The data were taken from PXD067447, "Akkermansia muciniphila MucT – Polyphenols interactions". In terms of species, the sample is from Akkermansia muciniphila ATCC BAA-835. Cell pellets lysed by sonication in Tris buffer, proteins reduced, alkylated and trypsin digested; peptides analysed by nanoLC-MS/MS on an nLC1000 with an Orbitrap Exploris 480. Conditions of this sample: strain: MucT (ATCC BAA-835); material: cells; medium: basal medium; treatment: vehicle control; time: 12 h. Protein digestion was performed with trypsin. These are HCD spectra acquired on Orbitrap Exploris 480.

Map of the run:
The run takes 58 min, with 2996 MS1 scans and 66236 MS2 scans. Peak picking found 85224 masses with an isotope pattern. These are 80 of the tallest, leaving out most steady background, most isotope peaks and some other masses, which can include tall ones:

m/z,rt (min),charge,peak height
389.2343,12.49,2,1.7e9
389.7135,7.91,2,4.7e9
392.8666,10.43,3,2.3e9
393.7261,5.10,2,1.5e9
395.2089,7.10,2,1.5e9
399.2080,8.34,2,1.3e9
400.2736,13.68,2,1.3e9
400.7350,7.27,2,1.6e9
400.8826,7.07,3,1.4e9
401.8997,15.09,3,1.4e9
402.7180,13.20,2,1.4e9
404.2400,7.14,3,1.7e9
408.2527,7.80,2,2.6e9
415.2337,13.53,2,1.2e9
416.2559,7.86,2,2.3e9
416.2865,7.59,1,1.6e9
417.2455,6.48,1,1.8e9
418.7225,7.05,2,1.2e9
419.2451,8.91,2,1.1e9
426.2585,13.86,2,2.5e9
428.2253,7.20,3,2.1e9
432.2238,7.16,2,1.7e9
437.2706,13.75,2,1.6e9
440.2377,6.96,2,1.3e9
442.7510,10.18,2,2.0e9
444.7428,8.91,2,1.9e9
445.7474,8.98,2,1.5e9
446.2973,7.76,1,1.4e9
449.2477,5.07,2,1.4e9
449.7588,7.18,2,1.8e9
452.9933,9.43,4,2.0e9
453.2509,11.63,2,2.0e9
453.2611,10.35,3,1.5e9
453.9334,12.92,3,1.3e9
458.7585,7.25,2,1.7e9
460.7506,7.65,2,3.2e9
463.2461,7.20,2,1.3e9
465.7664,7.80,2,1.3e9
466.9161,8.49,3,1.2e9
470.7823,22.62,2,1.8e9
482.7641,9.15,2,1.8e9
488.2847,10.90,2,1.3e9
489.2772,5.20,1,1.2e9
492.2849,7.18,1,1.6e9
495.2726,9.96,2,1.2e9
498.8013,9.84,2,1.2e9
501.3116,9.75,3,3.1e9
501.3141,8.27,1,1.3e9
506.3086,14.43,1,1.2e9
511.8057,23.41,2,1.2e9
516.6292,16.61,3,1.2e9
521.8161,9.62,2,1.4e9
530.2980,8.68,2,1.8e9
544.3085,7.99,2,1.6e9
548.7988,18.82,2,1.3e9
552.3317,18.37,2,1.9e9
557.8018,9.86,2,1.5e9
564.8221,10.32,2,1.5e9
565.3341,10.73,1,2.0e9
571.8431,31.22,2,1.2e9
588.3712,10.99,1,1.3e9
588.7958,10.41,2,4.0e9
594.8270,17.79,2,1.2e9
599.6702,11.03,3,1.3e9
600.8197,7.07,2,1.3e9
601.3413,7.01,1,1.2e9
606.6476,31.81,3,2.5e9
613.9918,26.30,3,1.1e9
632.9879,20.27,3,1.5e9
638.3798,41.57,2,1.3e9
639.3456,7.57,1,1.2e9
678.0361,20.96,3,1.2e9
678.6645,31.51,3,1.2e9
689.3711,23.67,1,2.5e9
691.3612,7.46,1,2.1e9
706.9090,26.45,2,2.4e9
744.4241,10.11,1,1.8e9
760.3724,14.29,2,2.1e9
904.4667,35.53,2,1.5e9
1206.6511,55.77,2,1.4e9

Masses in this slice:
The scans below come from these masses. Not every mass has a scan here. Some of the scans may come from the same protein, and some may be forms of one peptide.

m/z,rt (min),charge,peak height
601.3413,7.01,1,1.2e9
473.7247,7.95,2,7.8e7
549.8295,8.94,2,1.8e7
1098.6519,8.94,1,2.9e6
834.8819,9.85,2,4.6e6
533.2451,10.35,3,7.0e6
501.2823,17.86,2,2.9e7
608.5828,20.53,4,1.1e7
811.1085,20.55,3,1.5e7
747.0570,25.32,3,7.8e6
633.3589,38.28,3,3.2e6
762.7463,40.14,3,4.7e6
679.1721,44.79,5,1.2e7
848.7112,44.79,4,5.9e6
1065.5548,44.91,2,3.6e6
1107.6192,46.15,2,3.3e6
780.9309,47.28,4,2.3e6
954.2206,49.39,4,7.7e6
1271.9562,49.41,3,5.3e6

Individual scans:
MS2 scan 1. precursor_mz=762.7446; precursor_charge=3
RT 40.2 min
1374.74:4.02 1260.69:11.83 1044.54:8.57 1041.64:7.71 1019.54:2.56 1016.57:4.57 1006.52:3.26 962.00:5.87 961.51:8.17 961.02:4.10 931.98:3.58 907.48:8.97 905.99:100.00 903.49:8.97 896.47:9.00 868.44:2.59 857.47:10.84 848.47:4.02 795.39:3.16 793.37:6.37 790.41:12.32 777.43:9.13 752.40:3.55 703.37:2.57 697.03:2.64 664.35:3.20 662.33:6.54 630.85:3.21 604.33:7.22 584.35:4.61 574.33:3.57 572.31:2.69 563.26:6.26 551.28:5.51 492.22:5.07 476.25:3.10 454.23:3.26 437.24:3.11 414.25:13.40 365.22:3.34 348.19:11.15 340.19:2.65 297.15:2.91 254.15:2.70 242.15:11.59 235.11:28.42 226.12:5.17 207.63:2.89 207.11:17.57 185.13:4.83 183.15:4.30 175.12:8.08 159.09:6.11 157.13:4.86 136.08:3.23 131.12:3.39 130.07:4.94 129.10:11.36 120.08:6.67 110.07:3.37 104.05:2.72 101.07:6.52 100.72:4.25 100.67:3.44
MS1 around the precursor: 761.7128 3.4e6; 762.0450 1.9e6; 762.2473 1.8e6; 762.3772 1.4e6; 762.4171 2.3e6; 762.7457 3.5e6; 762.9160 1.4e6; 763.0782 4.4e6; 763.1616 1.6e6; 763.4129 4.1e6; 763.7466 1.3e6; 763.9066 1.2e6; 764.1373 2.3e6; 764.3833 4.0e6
Fragment assignments:
101.07,imm. Q
120.08,imm. F
175.12,y1
207.11,a2
226.12,internal QP
235.11,b2
242.15,internal IQ
340.19,internal PLE
348.19,b3
437.24,internal PPLE
476.25,b4
551.28,internal PPLEN
574.33,y5
630.85,y11^2
703.37,y6
752.40,y13^2
790.41,y7
848.47,y15-H2O^2
857.47,y15^2
903.49,y8
905.99,y16^2
961.02,y17-H2O^2
961.51,y17-NH3^2
1016.57,y9
1260.69,y11
1374.74,y12
Sequence: SFIQPPLENPFLISEAEAKR
Conf.: 99%
Apparently also in the isolation window: LAPGKFYALPQAPQQYKQLLMVAGMER, charge 4, m/z 762.91; its peaks: b2 185.13, y4 492.22, y5 563.26, y6 662.33, b7 777.43, y7 793.37, y9 1019.54

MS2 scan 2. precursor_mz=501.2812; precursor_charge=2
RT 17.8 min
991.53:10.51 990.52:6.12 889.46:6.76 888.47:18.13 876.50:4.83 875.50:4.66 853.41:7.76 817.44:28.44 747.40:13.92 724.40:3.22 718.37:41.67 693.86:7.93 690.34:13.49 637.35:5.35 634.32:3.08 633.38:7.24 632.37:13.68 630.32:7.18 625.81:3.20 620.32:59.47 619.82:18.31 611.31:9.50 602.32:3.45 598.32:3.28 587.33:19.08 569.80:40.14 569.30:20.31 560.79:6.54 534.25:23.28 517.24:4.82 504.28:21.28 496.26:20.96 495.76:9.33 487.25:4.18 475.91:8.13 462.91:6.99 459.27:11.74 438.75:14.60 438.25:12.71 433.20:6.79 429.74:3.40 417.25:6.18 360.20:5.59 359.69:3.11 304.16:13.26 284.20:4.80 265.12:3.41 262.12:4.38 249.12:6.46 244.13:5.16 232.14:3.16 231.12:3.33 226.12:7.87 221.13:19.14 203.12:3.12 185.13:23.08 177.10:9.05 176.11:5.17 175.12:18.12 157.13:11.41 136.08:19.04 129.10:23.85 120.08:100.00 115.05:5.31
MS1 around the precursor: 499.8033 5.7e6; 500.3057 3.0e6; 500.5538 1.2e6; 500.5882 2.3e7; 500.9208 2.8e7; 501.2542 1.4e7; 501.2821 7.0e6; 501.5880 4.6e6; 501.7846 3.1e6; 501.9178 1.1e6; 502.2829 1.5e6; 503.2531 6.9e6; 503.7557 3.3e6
Fragment assignments:
157.13,a2
175.12,y1
185.13,b2
232.14,y2
284.20,b3
359.69,y6^2
360.20,y3
459.27,y4
587.33,y5
718.37,y6
817.44,y7
888.47,y8
Sequence: IAVMQVQGR
Conf.: 99%
Apparently also in the isolation window: GGFTFDKDKSIER, charge 3, m/z 500.59; its peaks: b2 115.05, b3 262.12, y2 304.16, y4 504.28, y5 632.37, y6 747.40, y7 875.50, y8 990.52

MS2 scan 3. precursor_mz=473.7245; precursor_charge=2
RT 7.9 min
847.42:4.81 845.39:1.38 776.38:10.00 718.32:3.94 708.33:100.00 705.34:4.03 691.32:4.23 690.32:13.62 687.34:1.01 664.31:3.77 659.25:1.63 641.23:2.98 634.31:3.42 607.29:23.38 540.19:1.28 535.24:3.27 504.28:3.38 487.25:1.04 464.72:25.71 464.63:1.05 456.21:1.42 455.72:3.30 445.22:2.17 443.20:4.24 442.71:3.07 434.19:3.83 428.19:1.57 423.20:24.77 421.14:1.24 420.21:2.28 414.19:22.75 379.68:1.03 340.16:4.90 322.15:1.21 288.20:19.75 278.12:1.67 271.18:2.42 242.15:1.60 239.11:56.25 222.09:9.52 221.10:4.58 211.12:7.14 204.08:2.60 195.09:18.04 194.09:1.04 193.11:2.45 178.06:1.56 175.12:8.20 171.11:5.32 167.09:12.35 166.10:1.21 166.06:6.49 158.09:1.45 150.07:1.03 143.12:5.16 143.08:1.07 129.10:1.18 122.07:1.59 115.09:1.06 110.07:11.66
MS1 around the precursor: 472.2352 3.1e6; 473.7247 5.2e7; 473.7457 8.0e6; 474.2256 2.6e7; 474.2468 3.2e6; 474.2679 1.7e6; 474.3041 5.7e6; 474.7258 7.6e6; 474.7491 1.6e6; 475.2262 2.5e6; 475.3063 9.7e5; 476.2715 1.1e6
Fragment assignments:
110.07,imm. H
158.09,y1-NH3
175.12,y1
211.12,a2
221.10,b2-H2O
222.09,b4^2
239.11,b2
271.18,y2-NH3
288.20,y2
322.15,b3-H2O
340.16,b3
414.19,y7-H2O^2
421.14,internal TCSE
423.20,y7^2
464.72,prec-H2O^2
487.25,y4-NH3
504.28,y4
607.29,y5
641.23,b6-H2O
659.25,b6
690.32,y6-H2O
708.33,y6
845.39,y7
Sequence: THTCSELR
Conf.: 99%

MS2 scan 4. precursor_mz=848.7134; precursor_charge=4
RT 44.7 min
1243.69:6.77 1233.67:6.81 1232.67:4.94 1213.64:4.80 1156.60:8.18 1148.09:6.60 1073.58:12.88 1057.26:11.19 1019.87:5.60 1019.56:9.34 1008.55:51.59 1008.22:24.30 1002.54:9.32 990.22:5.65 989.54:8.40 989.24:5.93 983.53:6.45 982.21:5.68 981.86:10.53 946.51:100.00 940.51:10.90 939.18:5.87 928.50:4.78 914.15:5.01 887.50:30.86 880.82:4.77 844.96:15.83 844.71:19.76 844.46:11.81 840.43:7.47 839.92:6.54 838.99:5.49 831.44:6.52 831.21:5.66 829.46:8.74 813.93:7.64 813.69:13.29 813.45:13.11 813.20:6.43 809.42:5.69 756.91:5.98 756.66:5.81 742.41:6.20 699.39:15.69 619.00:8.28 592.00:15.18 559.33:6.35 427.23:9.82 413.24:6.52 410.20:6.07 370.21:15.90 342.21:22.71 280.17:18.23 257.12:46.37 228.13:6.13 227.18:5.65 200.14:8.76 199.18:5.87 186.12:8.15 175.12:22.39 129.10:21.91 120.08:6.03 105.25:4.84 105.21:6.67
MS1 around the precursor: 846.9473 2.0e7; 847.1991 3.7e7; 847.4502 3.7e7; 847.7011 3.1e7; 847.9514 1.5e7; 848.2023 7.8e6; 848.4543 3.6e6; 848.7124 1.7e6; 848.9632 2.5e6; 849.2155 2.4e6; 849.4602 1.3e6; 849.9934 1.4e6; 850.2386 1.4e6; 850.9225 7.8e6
Fragment assignments:
120.08,imm. F
175.12,y1
186.12,internal GK
199.18,internal LI-CO
200.14,internal NI-CO
227.18,internal LI
228.13,internal NI
257.12,b3
280.17,y4^2
342.21,a4
370.21,b4
410.20,b5-NH3
427.23,b5
559.33,y4
619.00,y16^3
699.39,y12^2
844.46,prec-NH3^4
844.71,prec-NH3^4 isotope
844.96,prec-NH3^4 2nd isotope
914.15,y24^3
946.51,y25^3
1008.22,y27^3
1008.55,y27^3 isotope
1148.09,y20-NH3^2
1156.60,y20^2
1243.69,y11-NH3
Sequence: AANIGKPTTLIGWVDSVRDHGGVIFIDLRDR
Conf.: 90%

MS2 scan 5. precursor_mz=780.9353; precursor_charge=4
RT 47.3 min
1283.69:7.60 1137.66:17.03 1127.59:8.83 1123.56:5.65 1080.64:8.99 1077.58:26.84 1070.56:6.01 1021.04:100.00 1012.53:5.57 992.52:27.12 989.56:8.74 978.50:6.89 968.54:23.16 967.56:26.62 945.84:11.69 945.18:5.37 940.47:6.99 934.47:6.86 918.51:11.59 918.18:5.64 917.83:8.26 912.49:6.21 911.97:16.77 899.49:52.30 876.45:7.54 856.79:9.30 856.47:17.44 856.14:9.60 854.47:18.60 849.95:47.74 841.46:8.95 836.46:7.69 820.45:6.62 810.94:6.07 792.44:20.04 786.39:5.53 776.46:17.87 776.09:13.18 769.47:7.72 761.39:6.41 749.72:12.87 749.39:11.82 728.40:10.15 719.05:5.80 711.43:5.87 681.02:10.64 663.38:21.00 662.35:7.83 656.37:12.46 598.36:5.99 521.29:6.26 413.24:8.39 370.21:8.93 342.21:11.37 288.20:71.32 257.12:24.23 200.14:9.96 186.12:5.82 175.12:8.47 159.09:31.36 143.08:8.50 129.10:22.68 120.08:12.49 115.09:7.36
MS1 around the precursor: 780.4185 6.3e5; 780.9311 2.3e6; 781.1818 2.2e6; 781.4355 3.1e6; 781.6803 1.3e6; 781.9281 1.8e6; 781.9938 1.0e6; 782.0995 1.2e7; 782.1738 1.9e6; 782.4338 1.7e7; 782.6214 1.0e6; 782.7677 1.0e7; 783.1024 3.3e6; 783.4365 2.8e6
Relative to scan 4, the neutral mass is about 271.11 Da lighter. Recurring here: that scan's b3, b4 and y1. Shifted by that mass, divided by the ion's charge: that scan's y20^2 to 1021.04 (y18^2 here), y25^3 to 856.14 (y23^3 here), y27^3 to 917.83 (y25^3 here).
Fragment assignments:
115.09,a2
120.08,imm. F
143.08,b2
159.09,imm. W
175.12,y1
186.12,internal GK
257.12,b3
288.20,y2
342.21,a4
370.21,b4
413.24,internal PTTL
663.38,y5
681.02,y18^3
749.39,b22^3
776.46,y6
792.44,y14^2
836.46,b9-H2O
849.95,y15^2
854.47,b9
856.14,y23^3
856.47,y23^3 isotope
899.49,y16^2
917.83,y25^3
945.18,b27^3
967.56,b10
992.52,y17^2
1021.04,y18^2
1077.58,y19^2
1080.64,b11
1137.66,b12
1283.69,y23^2
Sequence: AANIGKPTTLIGWVDSVRDHGGVIFIDLR
Conf.: 90%

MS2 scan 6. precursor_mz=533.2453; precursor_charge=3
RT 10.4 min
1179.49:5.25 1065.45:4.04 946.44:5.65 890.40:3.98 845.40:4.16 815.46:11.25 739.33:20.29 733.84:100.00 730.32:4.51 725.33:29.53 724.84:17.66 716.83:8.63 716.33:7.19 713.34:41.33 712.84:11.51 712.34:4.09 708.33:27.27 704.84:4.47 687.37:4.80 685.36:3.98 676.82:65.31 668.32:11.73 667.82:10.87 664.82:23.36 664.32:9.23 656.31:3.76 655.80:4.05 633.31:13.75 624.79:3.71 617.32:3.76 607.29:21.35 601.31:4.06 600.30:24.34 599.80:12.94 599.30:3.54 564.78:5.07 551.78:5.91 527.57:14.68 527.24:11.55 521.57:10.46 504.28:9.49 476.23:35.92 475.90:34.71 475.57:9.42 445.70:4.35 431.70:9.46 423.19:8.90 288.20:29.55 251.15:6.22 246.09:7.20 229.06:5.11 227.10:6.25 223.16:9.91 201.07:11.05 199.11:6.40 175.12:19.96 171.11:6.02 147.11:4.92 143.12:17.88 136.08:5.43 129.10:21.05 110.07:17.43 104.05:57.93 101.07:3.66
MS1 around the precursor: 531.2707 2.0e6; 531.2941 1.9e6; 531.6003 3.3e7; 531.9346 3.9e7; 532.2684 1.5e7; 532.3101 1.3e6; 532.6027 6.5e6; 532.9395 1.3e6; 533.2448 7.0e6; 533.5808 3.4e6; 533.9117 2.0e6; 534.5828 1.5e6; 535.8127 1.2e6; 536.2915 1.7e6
Compared with scan 3, the neutral mass is about 651.28 Da heavier. Recurring here: that scan's y1, y2, y4, y5, y6 and y7. Moved by the same mass: that scan's b2 to 890.40 (b7 here).
Fragment assignments:
104.05,imm. M
110.07,imm. H
136.08,imm. Y
175.12,y1
229.06,b2-NH3
246.09,b2
288.20,y2
445.70,b7^2
504.28,y4
527.24,prec-H2O^3
527.57,prec-NH3^3
551.78,y9^2
607.29,y5
624.79,y10-NH3^2
633.31,y10^2
667.82,y11-H2O^2
668.32,y11-H2O^2 isotope
676.82,y11^2
708.33,y6
724.84,y12-H2O^2
725.33,y12-NH3^2
733.84,y12^2
845.40,y7
890.40,b7
946.44,y8
Sequence: MNSYRTHTCSELR
Conf.: 99%

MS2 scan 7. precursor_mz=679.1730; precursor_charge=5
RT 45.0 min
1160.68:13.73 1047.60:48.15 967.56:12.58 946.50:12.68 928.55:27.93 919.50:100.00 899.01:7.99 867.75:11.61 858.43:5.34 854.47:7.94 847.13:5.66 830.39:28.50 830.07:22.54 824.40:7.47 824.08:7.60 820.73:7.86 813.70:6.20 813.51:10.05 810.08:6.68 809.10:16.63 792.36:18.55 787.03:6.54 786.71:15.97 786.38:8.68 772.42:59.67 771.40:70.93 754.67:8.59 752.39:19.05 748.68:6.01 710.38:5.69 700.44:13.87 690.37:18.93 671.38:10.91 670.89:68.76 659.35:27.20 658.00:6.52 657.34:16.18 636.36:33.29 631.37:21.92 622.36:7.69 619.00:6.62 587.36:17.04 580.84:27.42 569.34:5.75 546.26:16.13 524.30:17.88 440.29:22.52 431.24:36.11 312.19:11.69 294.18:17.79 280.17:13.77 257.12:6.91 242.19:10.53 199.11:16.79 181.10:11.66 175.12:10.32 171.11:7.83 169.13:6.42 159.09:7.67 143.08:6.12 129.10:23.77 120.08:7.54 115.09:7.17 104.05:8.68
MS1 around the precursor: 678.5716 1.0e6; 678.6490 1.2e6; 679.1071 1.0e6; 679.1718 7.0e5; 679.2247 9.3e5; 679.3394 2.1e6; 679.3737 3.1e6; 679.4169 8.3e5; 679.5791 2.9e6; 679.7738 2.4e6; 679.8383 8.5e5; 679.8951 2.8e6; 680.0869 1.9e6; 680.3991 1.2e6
Same neutral mass as scan 4, in a different charge state and at about the same time. Recurring here: scan 4's b3, y1, y4^2, y16^3 and y25^3.
Fragment assignments:
115.09,a2
120.08,imm. F
143.08,b2
159.09,imm. W
175.12,y1
257.12,b3
280.17,y4^2
524.30,y8^2
569.34,b12^2
619.00,y16^3
657.34,y17^3
690.37,y18^3
752.39,y19^3
771.40,y20^3
809.10,y21^3
854.47,b9
919.50,y16-NH3^2
946.50,y25^3
967.56,b10
1047.60,y8
Sequence: AANIGKPTTLIGWVDSVRDHGGVIFIDLRDR
Conf.: 90%

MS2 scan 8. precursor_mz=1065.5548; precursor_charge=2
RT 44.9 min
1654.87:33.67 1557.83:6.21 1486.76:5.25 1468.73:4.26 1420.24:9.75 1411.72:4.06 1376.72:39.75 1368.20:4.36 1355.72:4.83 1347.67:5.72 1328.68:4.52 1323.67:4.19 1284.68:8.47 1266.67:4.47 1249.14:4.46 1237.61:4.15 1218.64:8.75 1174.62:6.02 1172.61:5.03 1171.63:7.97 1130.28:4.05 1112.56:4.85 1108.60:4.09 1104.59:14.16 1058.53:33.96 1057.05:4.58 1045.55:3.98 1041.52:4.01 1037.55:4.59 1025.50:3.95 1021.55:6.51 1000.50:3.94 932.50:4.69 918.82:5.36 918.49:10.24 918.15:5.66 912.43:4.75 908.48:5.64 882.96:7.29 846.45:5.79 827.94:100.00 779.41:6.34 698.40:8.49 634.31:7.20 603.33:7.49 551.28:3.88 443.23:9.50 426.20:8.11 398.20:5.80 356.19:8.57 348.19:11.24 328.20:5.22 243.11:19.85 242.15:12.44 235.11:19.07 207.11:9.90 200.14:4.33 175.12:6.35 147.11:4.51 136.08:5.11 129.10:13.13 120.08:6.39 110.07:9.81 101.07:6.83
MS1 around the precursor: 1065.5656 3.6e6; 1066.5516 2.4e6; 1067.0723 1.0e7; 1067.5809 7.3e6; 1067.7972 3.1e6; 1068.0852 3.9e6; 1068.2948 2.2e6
Relative to scan 1, this peptide measures about 156.12 Da lighter. Shared peaks include scan 1's b2 and b3. Shifted by that mass, divided by the ion's charge: that scan's y11 to 1104.59 (y10 here), y12 to 1218.64 (y11 here), y15^2 to 779.41 (y14^2 here), y16^2 to 827.94 (y15^2 here).
Fragment assignments:
101.07,imm. Q
120.08,imm. F
129.10,y1-H2O
147.11,y1
200.14,y2-H2O
207.11,a2
235.11,b2
348.19,b3
551.28,internal PPLEN
634.31,y6
779.41,y14^2
827.94,y15^2
882.96,y16-H2O^2
1057.05,prec-NH3^2
1104.59,y10
1218.64,y11
1347.67,y12
1557.83,y14
1654.87,y15
Sequence: SFIQPPLENPFLISEAEAK
Conf.: 90%
Apparently also in the isolation window: GANLSPSAQNDLEVAKIMALIPDKDWNGVK, charge 3, m/z 1065.56; its peaks: b3 243.11, b4 356.19, b5 443.23, y5 603.33, y7 846.45, y9 1058.53

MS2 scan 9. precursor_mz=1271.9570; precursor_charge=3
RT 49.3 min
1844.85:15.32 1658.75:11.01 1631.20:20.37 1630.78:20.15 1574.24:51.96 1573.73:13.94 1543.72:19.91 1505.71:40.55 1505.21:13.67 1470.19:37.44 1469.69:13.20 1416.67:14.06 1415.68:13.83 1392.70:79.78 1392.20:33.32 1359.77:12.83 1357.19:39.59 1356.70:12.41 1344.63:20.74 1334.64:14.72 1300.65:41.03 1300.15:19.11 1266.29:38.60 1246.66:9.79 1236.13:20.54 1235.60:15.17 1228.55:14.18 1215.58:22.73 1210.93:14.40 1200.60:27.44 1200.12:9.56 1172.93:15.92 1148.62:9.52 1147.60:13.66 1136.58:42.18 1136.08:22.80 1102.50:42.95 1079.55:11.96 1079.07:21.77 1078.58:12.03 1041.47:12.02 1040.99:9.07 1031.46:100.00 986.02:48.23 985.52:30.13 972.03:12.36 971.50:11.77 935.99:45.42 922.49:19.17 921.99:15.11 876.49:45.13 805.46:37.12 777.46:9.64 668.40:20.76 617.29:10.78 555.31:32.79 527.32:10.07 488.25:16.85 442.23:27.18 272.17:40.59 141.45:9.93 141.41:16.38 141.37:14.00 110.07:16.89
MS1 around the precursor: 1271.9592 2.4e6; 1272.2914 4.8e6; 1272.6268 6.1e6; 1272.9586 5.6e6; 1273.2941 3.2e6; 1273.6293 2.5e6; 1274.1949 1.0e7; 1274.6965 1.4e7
Fragment assignments:
110.07,imm. H
272.17,y2
442.23,b4
488.25,y4
527.32,a5
555.31,b5
617.29,y5
668.40,b6
777.46,a7
805.46,b7
876.49,b8
935.99,b18^2
985.52,b19^2
986.02,b19^2 isotope
1031.46,y8
1040.99,y17^2
1102.50,y9
1136.08,b21^2
1136.58,b21^2 isotope
1147.60,b11
1200.12,b22^2
1215.58,y10
1266.29,prec-NH3^3
1300.15,b24^2
1300.65,b24^2 isotope
1344.63,y11
1356.70,b25^2
1359.77,b13
1392.20,b26^2
1392.70,b26^2 isotope
1415.68,y12
1416.67,y12 isotope
1469.69,y26^2
1470.19,y26^2 isotope
1505.21,y27^2
1505.71,y27^2 isotope
1543.72,y13
1573.73,y28^2
1658.75,y14
1844.85,y15
Sequence: LAQELLHAGVDVITTGDHVWDQAELAPWMESEPR
Conf.: 99%

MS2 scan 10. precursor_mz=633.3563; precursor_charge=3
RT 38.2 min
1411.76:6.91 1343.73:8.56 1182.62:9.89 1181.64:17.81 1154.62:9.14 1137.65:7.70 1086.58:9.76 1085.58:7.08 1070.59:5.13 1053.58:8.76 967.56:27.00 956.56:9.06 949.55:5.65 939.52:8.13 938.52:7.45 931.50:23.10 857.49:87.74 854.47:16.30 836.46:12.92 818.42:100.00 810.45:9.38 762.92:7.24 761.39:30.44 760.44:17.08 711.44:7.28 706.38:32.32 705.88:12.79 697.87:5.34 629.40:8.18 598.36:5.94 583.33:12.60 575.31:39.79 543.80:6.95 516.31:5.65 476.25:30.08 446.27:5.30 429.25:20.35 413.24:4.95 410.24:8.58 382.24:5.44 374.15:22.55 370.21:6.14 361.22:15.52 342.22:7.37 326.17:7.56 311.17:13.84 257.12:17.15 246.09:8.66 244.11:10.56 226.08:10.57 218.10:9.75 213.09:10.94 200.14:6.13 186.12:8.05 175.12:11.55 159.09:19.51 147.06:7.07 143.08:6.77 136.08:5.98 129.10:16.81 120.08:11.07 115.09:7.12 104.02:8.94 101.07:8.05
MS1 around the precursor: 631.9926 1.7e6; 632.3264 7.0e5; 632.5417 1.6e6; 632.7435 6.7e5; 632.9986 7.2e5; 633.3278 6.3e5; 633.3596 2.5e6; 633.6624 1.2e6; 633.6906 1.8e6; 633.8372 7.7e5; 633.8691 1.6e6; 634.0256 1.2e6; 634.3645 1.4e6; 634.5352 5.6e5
Against scan 5, the neutral mass is about 1222.67 Da lighter. The peaks in common include scan 5's b2, b3, b4, b9, b10, b12 and y1.
Fragment assignments:
115.09,a2
143.08,b2
159.09,imm. W
175.12,y1
186.12,internal GK
244.11,internal GW
257.12,b3
342.22,a4
361.22,y3
370.21,b4
413.24,internal PTTL
476.25,y4
575.31,y5
761.39,y6
818.42,y7
836.46,b9-H2O
854.47,b9
931.50,y8
949.55,b10-H2O
967.56,b10
1137.65,b12
1343.73,y12
Sequence: AANIGKPTTLIGWVDSVR
Conf.: 99%

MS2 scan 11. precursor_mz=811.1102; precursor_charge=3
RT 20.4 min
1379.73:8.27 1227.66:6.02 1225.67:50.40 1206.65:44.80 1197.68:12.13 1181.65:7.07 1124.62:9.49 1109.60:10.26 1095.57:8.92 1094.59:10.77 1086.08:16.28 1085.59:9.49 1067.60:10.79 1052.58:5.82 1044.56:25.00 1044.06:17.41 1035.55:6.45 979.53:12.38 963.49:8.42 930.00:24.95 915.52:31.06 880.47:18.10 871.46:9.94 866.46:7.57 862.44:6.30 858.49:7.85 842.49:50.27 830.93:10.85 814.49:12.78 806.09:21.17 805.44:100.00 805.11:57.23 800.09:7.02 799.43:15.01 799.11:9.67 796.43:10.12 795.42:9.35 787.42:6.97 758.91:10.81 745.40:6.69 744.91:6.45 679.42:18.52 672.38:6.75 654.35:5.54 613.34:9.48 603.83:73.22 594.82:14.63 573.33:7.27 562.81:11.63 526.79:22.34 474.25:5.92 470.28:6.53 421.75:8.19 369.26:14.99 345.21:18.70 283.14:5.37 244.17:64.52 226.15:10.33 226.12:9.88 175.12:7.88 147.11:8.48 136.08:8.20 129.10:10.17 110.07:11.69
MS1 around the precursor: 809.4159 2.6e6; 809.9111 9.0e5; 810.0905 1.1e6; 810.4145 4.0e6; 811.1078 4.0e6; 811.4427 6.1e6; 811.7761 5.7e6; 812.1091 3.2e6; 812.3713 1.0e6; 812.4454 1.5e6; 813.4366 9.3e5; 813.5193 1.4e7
Fragment assignments:
110.07,imm. H
129.10,y1-H2O
136.08,imm. Y
147.11,y1
226.12,internal PQ
226.15,y2-H2O
244.17,y2
283.14,internal PQG
345.21,y3
369.26,b3
421.75,b7^2
470.28,b8^2
526.79,y10^2
562.81,b10^2
573.33,y5
594.82,y12-H2O^2
603.83,y12^2
613.34,b11^2
654.35,y13^2
679.42,b6
758.91,b14^2
787.42,b15^2
795.42,y16^2
805.11,prec-H2O^3
805.44,prec-NH3^3
814.49,a7
830.93,b16^2
842.49,b7
858.49,y8
871.46,b17-H2O^2
880.47,b17^2
915.52,y9
930.00,b18^2
979.53,b19^2
1035.55,y10-NH3
1044.06,b20^2
1044.56,b20^2 isotope
1052.58,y10
1067.60,b9
1086.08,b21-NH3^2
1094.59,b21^2
1109.60,y11
1124.62,b10
1197.68,a11
1206.65,y12
1225.67,b11
1379.73,b13
Sequence: VLRPVNYPQGTPGHGSVVVETPK
Conf.: 99%

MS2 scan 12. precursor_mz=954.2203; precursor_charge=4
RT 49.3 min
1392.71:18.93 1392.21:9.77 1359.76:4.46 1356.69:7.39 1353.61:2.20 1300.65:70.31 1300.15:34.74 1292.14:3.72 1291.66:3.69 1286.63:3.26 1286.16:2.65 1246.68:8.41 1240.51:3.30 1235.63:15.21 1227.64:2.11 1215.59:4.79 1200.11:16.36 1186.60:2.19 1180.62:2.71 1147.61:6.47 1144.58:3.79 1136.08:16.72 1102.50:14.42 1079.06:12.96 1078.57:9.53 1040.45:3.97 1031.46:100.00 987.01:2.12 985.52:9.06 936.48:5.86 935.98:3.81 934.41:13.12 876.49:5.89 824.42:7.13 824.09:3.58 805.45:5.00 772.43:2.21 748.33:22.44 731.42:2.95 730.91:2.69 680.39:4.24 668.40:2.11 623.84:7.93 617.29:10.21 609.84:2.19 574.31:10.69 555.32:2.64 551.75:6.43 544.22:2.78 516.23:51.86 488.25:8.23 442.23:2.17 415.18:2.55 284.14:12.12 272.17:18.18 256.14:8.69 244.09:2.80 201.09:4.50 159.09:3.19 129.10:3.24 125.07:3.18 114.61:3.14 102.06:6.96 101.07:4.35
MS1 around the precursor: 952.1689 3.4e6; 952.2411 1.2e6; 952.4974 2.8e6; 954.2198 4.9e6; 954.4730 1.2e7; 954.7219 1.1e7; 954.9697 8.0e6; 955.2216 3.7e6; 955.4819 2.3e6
The same neutral mass as scan 9, at another charge and at about the same time. Recurring here: that scan's b25^2, b26^2, y2, y4, y5, y8, y9 and y10.
Fragment assignments:
101.07,imm. Q
102.06,imm. E
159.09,imm. W
201.09,internal AE
244.09,internal DQ
256.14,internal PW-CO
272.17,y2
284.14,internal PW
415.18,internal PWM
442.23,b4
488.25,y4
516.23,y8^2
544.22,internal PWME
551.75,y9^2
555.32,b5
574.31,b11^2
617.29,y5
623.84,b12^2
668.40,b6
680.39,b13^2
730.91,b14^2
748.33,y6
772.43,b15-H2O^2
805.45,b7
824.09,b23^3
876.49,b8
934.41,y7
935.98,b18^2
936.48,b18^2 isotope
985.52,b19^2
1031.46,y8
1078.57,b20^2
1102.50,y9
1136.08,b21^2
1147.61,b11
1200.11,b22^2
1215.59,y10
1235.63,b23^2
1246.68,b12
1300.15,b24^2
1300.65,b24^2 isotope
1356.69,b25^2
1359.76,b13
1392.21,b26^2
1392.71,b26^2 isotope
Sequence: LAQELLHAGVDVITTGDHVWDQAELAPWMESEPR
Conf.: 99%

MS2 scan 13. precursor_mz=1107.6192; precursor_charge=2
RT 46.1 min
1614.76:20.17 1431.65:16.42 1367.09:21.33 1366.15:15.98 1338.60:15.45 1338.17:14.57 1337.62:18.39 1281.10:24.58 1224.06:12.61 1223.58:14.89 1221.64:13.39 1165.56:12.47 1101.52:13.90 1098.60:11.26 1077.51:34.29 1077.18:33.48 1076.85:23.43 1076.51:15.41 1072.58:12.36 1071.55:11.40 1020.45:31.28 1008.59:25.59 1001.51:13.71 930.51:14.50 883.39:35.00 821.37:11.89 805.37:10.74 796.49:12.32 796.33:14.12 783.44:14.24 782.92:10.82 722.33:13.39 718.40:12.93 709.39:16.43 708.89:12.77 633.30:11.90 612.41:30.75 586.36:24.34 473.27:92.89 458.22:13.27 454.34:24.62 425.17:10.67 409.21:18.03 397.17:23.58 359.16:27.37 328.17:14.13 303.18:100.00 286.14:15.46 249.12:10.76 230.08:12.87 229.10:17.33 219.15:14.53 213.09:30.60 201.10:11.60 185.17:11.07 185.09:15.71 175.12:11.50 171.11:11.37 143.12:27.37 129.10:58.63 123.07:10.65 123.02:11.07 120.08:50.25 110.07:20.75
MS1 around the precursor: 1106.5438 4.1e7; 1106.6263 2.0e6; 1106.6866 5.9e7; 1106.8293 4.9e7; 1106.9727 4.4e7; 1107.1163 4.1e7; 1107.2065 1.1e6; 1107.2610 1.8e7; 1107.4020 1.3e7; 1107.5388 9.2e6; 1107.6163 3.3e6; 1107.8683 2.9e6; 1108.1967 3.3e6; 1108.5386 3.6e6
Fragment assignments: -
Sequence: unidentified

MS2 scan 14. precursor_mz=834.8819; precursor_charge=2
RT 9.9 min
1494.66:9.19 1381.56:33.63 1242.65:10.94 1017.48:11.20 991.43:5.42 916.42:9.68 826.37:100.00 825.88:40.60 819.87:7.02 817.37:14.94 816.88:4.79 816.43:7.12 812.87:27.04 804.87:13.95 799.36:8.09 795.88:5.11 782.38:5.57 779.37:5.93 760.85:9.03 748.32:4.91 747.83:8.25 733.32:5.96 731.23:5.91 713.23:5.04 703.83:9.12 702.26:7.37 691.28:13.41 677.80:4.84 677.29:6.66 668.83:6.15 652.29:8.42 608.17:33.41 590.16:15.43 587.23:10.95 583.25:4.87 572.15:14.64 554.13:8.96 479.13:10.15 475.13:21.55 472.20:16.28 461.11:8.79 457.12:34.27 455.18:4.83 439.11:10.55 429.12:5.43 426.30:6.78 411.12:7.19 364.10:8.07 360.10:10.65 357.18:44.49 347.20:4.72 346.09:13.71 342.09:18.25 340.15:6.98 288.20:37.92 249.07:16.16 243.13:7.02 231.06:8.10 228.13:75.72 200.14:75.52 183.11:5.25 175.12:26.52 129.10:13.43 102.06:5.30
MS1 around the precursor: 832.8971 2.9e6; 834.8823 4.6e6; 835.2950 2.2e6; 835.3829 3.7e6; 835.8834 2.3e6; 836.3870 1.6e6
Compared with scan 6, this peptide measures about 71.04 Da heavier. Shared peaks include that scan's y1 and y2. Shifted by that mass, divided by the ion's charge: that scan's y6 to 779.37, y7 to 916.42, y8 to 1017.48, y10^2 to 668.83.
Fragment assignments:
102.06,imm. E
175.12,y1
288.20,y2
583.25,b9^2
652.29,b5
668.83,y10^2
691.28,b11^2
703.83,y11-NH3^2
747.83,b12^2
760.85,y12-NH3^2
779.37,y6
825.88,prec-H2O^2
826.37,prec-NH3^2
916.42,y7
991.43,b8
1017.48,y8
1381.56,b11
1494.66,b12
Sequence: MNSYRTHTC[Propionamide]SELR
Conf.: 90%

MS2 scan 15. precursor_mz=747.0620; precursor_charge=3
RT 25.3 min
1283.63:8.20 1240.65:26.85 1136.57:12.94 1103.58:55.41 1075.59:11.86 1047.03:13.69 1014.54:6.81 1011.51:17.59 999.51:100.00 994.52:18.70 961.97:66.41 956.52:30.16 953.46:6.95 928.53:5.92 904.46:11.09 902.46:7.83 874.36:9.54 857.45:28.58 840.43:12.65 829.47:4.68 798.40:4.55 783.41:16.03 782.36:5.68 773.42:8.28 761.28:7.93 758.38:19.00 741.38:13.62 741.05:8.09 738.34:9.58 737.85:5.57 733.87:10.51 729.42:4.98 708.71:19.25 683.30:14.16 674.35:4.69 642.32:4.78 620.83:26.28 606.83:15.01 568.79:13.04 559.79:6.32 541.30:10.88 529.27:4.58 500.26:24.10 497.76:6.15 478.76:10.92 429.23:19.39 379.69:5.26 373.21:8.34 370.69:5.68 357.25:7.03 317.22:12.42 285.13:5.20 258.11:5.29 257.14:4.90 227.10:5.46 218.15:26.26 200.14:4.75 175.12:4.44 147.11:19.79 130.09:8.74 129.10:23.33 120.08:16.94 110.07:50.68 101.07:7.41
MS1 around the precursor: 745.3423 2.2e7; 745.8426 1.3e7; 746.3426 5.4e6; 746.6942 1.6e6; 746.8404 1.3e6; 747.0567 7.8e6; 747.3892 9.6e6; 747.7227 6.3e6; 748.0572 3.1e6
Fragment assignments:
101.07,imm. Q
110.07,imm. H
120.08,imm. F
129.10,y1-H2O
130.09,y1-NH3
147.11,y1
200.14,y2-H2O
218.15,y2
227.10,internal PE
257.14,internal FH-CO
285.13,internal FH
317.22,y3
370.69,b7-H2O^2
379.69,b7^2
429.23,b8^2
478.76,b9^2
500.26,y9^2
529.27,b5
559.79,y10-H2O^2
568.79,y10^2
620.83,b11^2
642.32,y11^2
674.35,y6
683.30,internal PEVNQD
708.71,y19^3
733.87,b13^2
741.05,prec-H2O^3
741.38,y13^2
758.38,b7
773.42,y7
783.41,b14^2
840.43,b15^2
857.45,b8
902.46,y8
904.46,b16^2
928.53,a9
953.46,b17-NH3^2
956.52,b9
961.97,b17^2
999.51,y9
1011.51,b18^2
1047.03,b19^2
1075.59,a10
1103.58,b10
1136.57,y10
1240.65,b11
1283.63,y11
Sequence: DRSGITQVVFHPEVNQDVAK
Conf.: 90%

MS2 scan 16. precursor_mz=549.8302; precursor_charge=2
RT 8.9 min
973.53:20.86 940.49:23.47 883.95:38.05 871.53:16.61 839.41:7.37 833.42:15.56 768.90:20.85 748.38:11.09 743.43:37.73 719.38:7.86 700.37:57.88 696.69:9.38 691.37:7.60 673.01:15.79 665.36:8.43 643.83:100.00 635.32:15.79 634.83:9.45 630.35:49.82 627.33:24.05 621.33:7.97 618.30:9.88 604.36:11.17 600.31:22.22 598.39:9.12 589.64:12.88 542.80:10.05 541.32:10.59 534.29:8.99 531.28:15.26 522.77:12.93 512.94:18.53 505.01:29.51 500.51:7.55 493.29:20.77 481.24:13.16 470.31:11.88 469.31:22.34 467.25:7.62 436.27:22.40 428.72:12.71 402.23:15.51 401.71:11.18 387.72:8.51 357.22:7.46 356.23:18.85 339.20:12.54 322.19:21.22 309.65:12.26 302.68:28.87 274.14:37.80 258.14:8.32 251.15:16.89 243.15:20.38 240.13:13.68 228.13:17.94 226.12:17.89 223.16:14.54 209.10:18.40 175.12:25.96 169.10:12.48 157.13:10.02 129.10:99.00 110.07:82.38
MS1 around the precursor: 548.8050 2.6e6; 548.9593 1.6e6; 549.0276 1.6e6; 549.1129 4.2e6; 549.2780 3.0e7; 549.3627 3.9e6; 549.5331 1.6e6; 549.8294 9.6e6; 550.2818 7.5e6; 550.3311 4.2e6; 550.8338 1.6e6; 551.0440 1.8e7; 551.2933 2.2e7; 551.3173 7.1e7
Fragment assignments:
228.13,b2
274.14,y3
339.20,b3-NH3
356.23,b3
402.23,y4
436.27,y8^2
469.31,b4
493.29,y9^2
531.28,y5
630.35,y6
743.43,y7
871.53,y8
Sequence: INKIVEKPAS
Conf.: 99%

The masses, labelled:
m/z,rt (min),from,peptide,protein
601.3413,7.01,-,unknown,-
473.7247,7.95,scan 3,THTCSELR,aspS
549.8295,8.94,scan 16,INKIVEKPAS,Metallophosphoesterase (B2ULC8)
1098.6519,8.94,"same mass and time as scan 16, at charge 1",INKIVEKPAS,Metallophosphoesterase (B2ULC8)
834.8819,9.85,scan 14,MNSYRTHTC[Propionamide]SELR,aspS
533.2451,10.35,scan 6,MNSYRTHTCSELR,aspS
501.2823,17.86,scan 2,IAVMQVQGR,Metallophosphoesterase (B2ULC8)
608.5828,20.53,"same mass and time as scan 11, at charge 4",VLRPVNYPQGTPGHGSVVVETPK,Metallophosphoesterase (B2ULC8)
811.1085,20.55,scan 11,VLRPVNYPQGTPGHGSVVVETPK,Metallophosphoesterase (B2ULC8)
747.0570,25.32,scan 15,DRSGITQVVFHPEVNQDVAK,aspS
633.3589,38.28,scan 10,AANIGKPTTLIGWVDSVR,aspS
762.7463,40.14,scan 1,SFIQPPLENPFLISEAEAKR,Metallophosphoesterase (B2ULC8)
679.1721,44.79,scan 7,AANIGKPTTLIGWVDSVRDHGGVIFIDLRDR,aspS
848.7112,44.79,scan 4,AANIGKPTTLIGWVDSVRDHGGVIFIDLRDR,aspS
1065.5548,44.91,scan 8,SFIQPPLENPFLISEAEAK,Metallophosphoesterase (B2ULC8)
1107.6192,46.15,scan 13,unknown,-
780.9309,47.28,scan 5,AANIGKPTTLIGWVDSVRDHGGVIFIDLR,aspS
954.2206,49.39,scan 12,LAQELLHAGVDVITTGDHVWDQAELAPWMESEPR,Metallophosphoesterase (B2ULC8)
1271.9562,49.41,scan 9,LAQELLHAGVDVITTGDHVWDQAELAPWMESEPR,Metallophosphoesterase (B2ULC8)

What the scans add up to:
- Scans 1, 2, 8, 9, 11, 12 and 16: 6 peptides of Metallophosphoesterase (Amuc_0072, B2ULC8). These scans cover residues 52-108, 111-139 and 258-267 of its 267 residues.
- Scans 3, 4, 5, 6, 7, 10, 14 and 15: 6 peptides of Aspartate--tRNA(Asp/Asn) ligase (aspS, B2UKU7). These scans cover residues 1-62 of its 597 residues.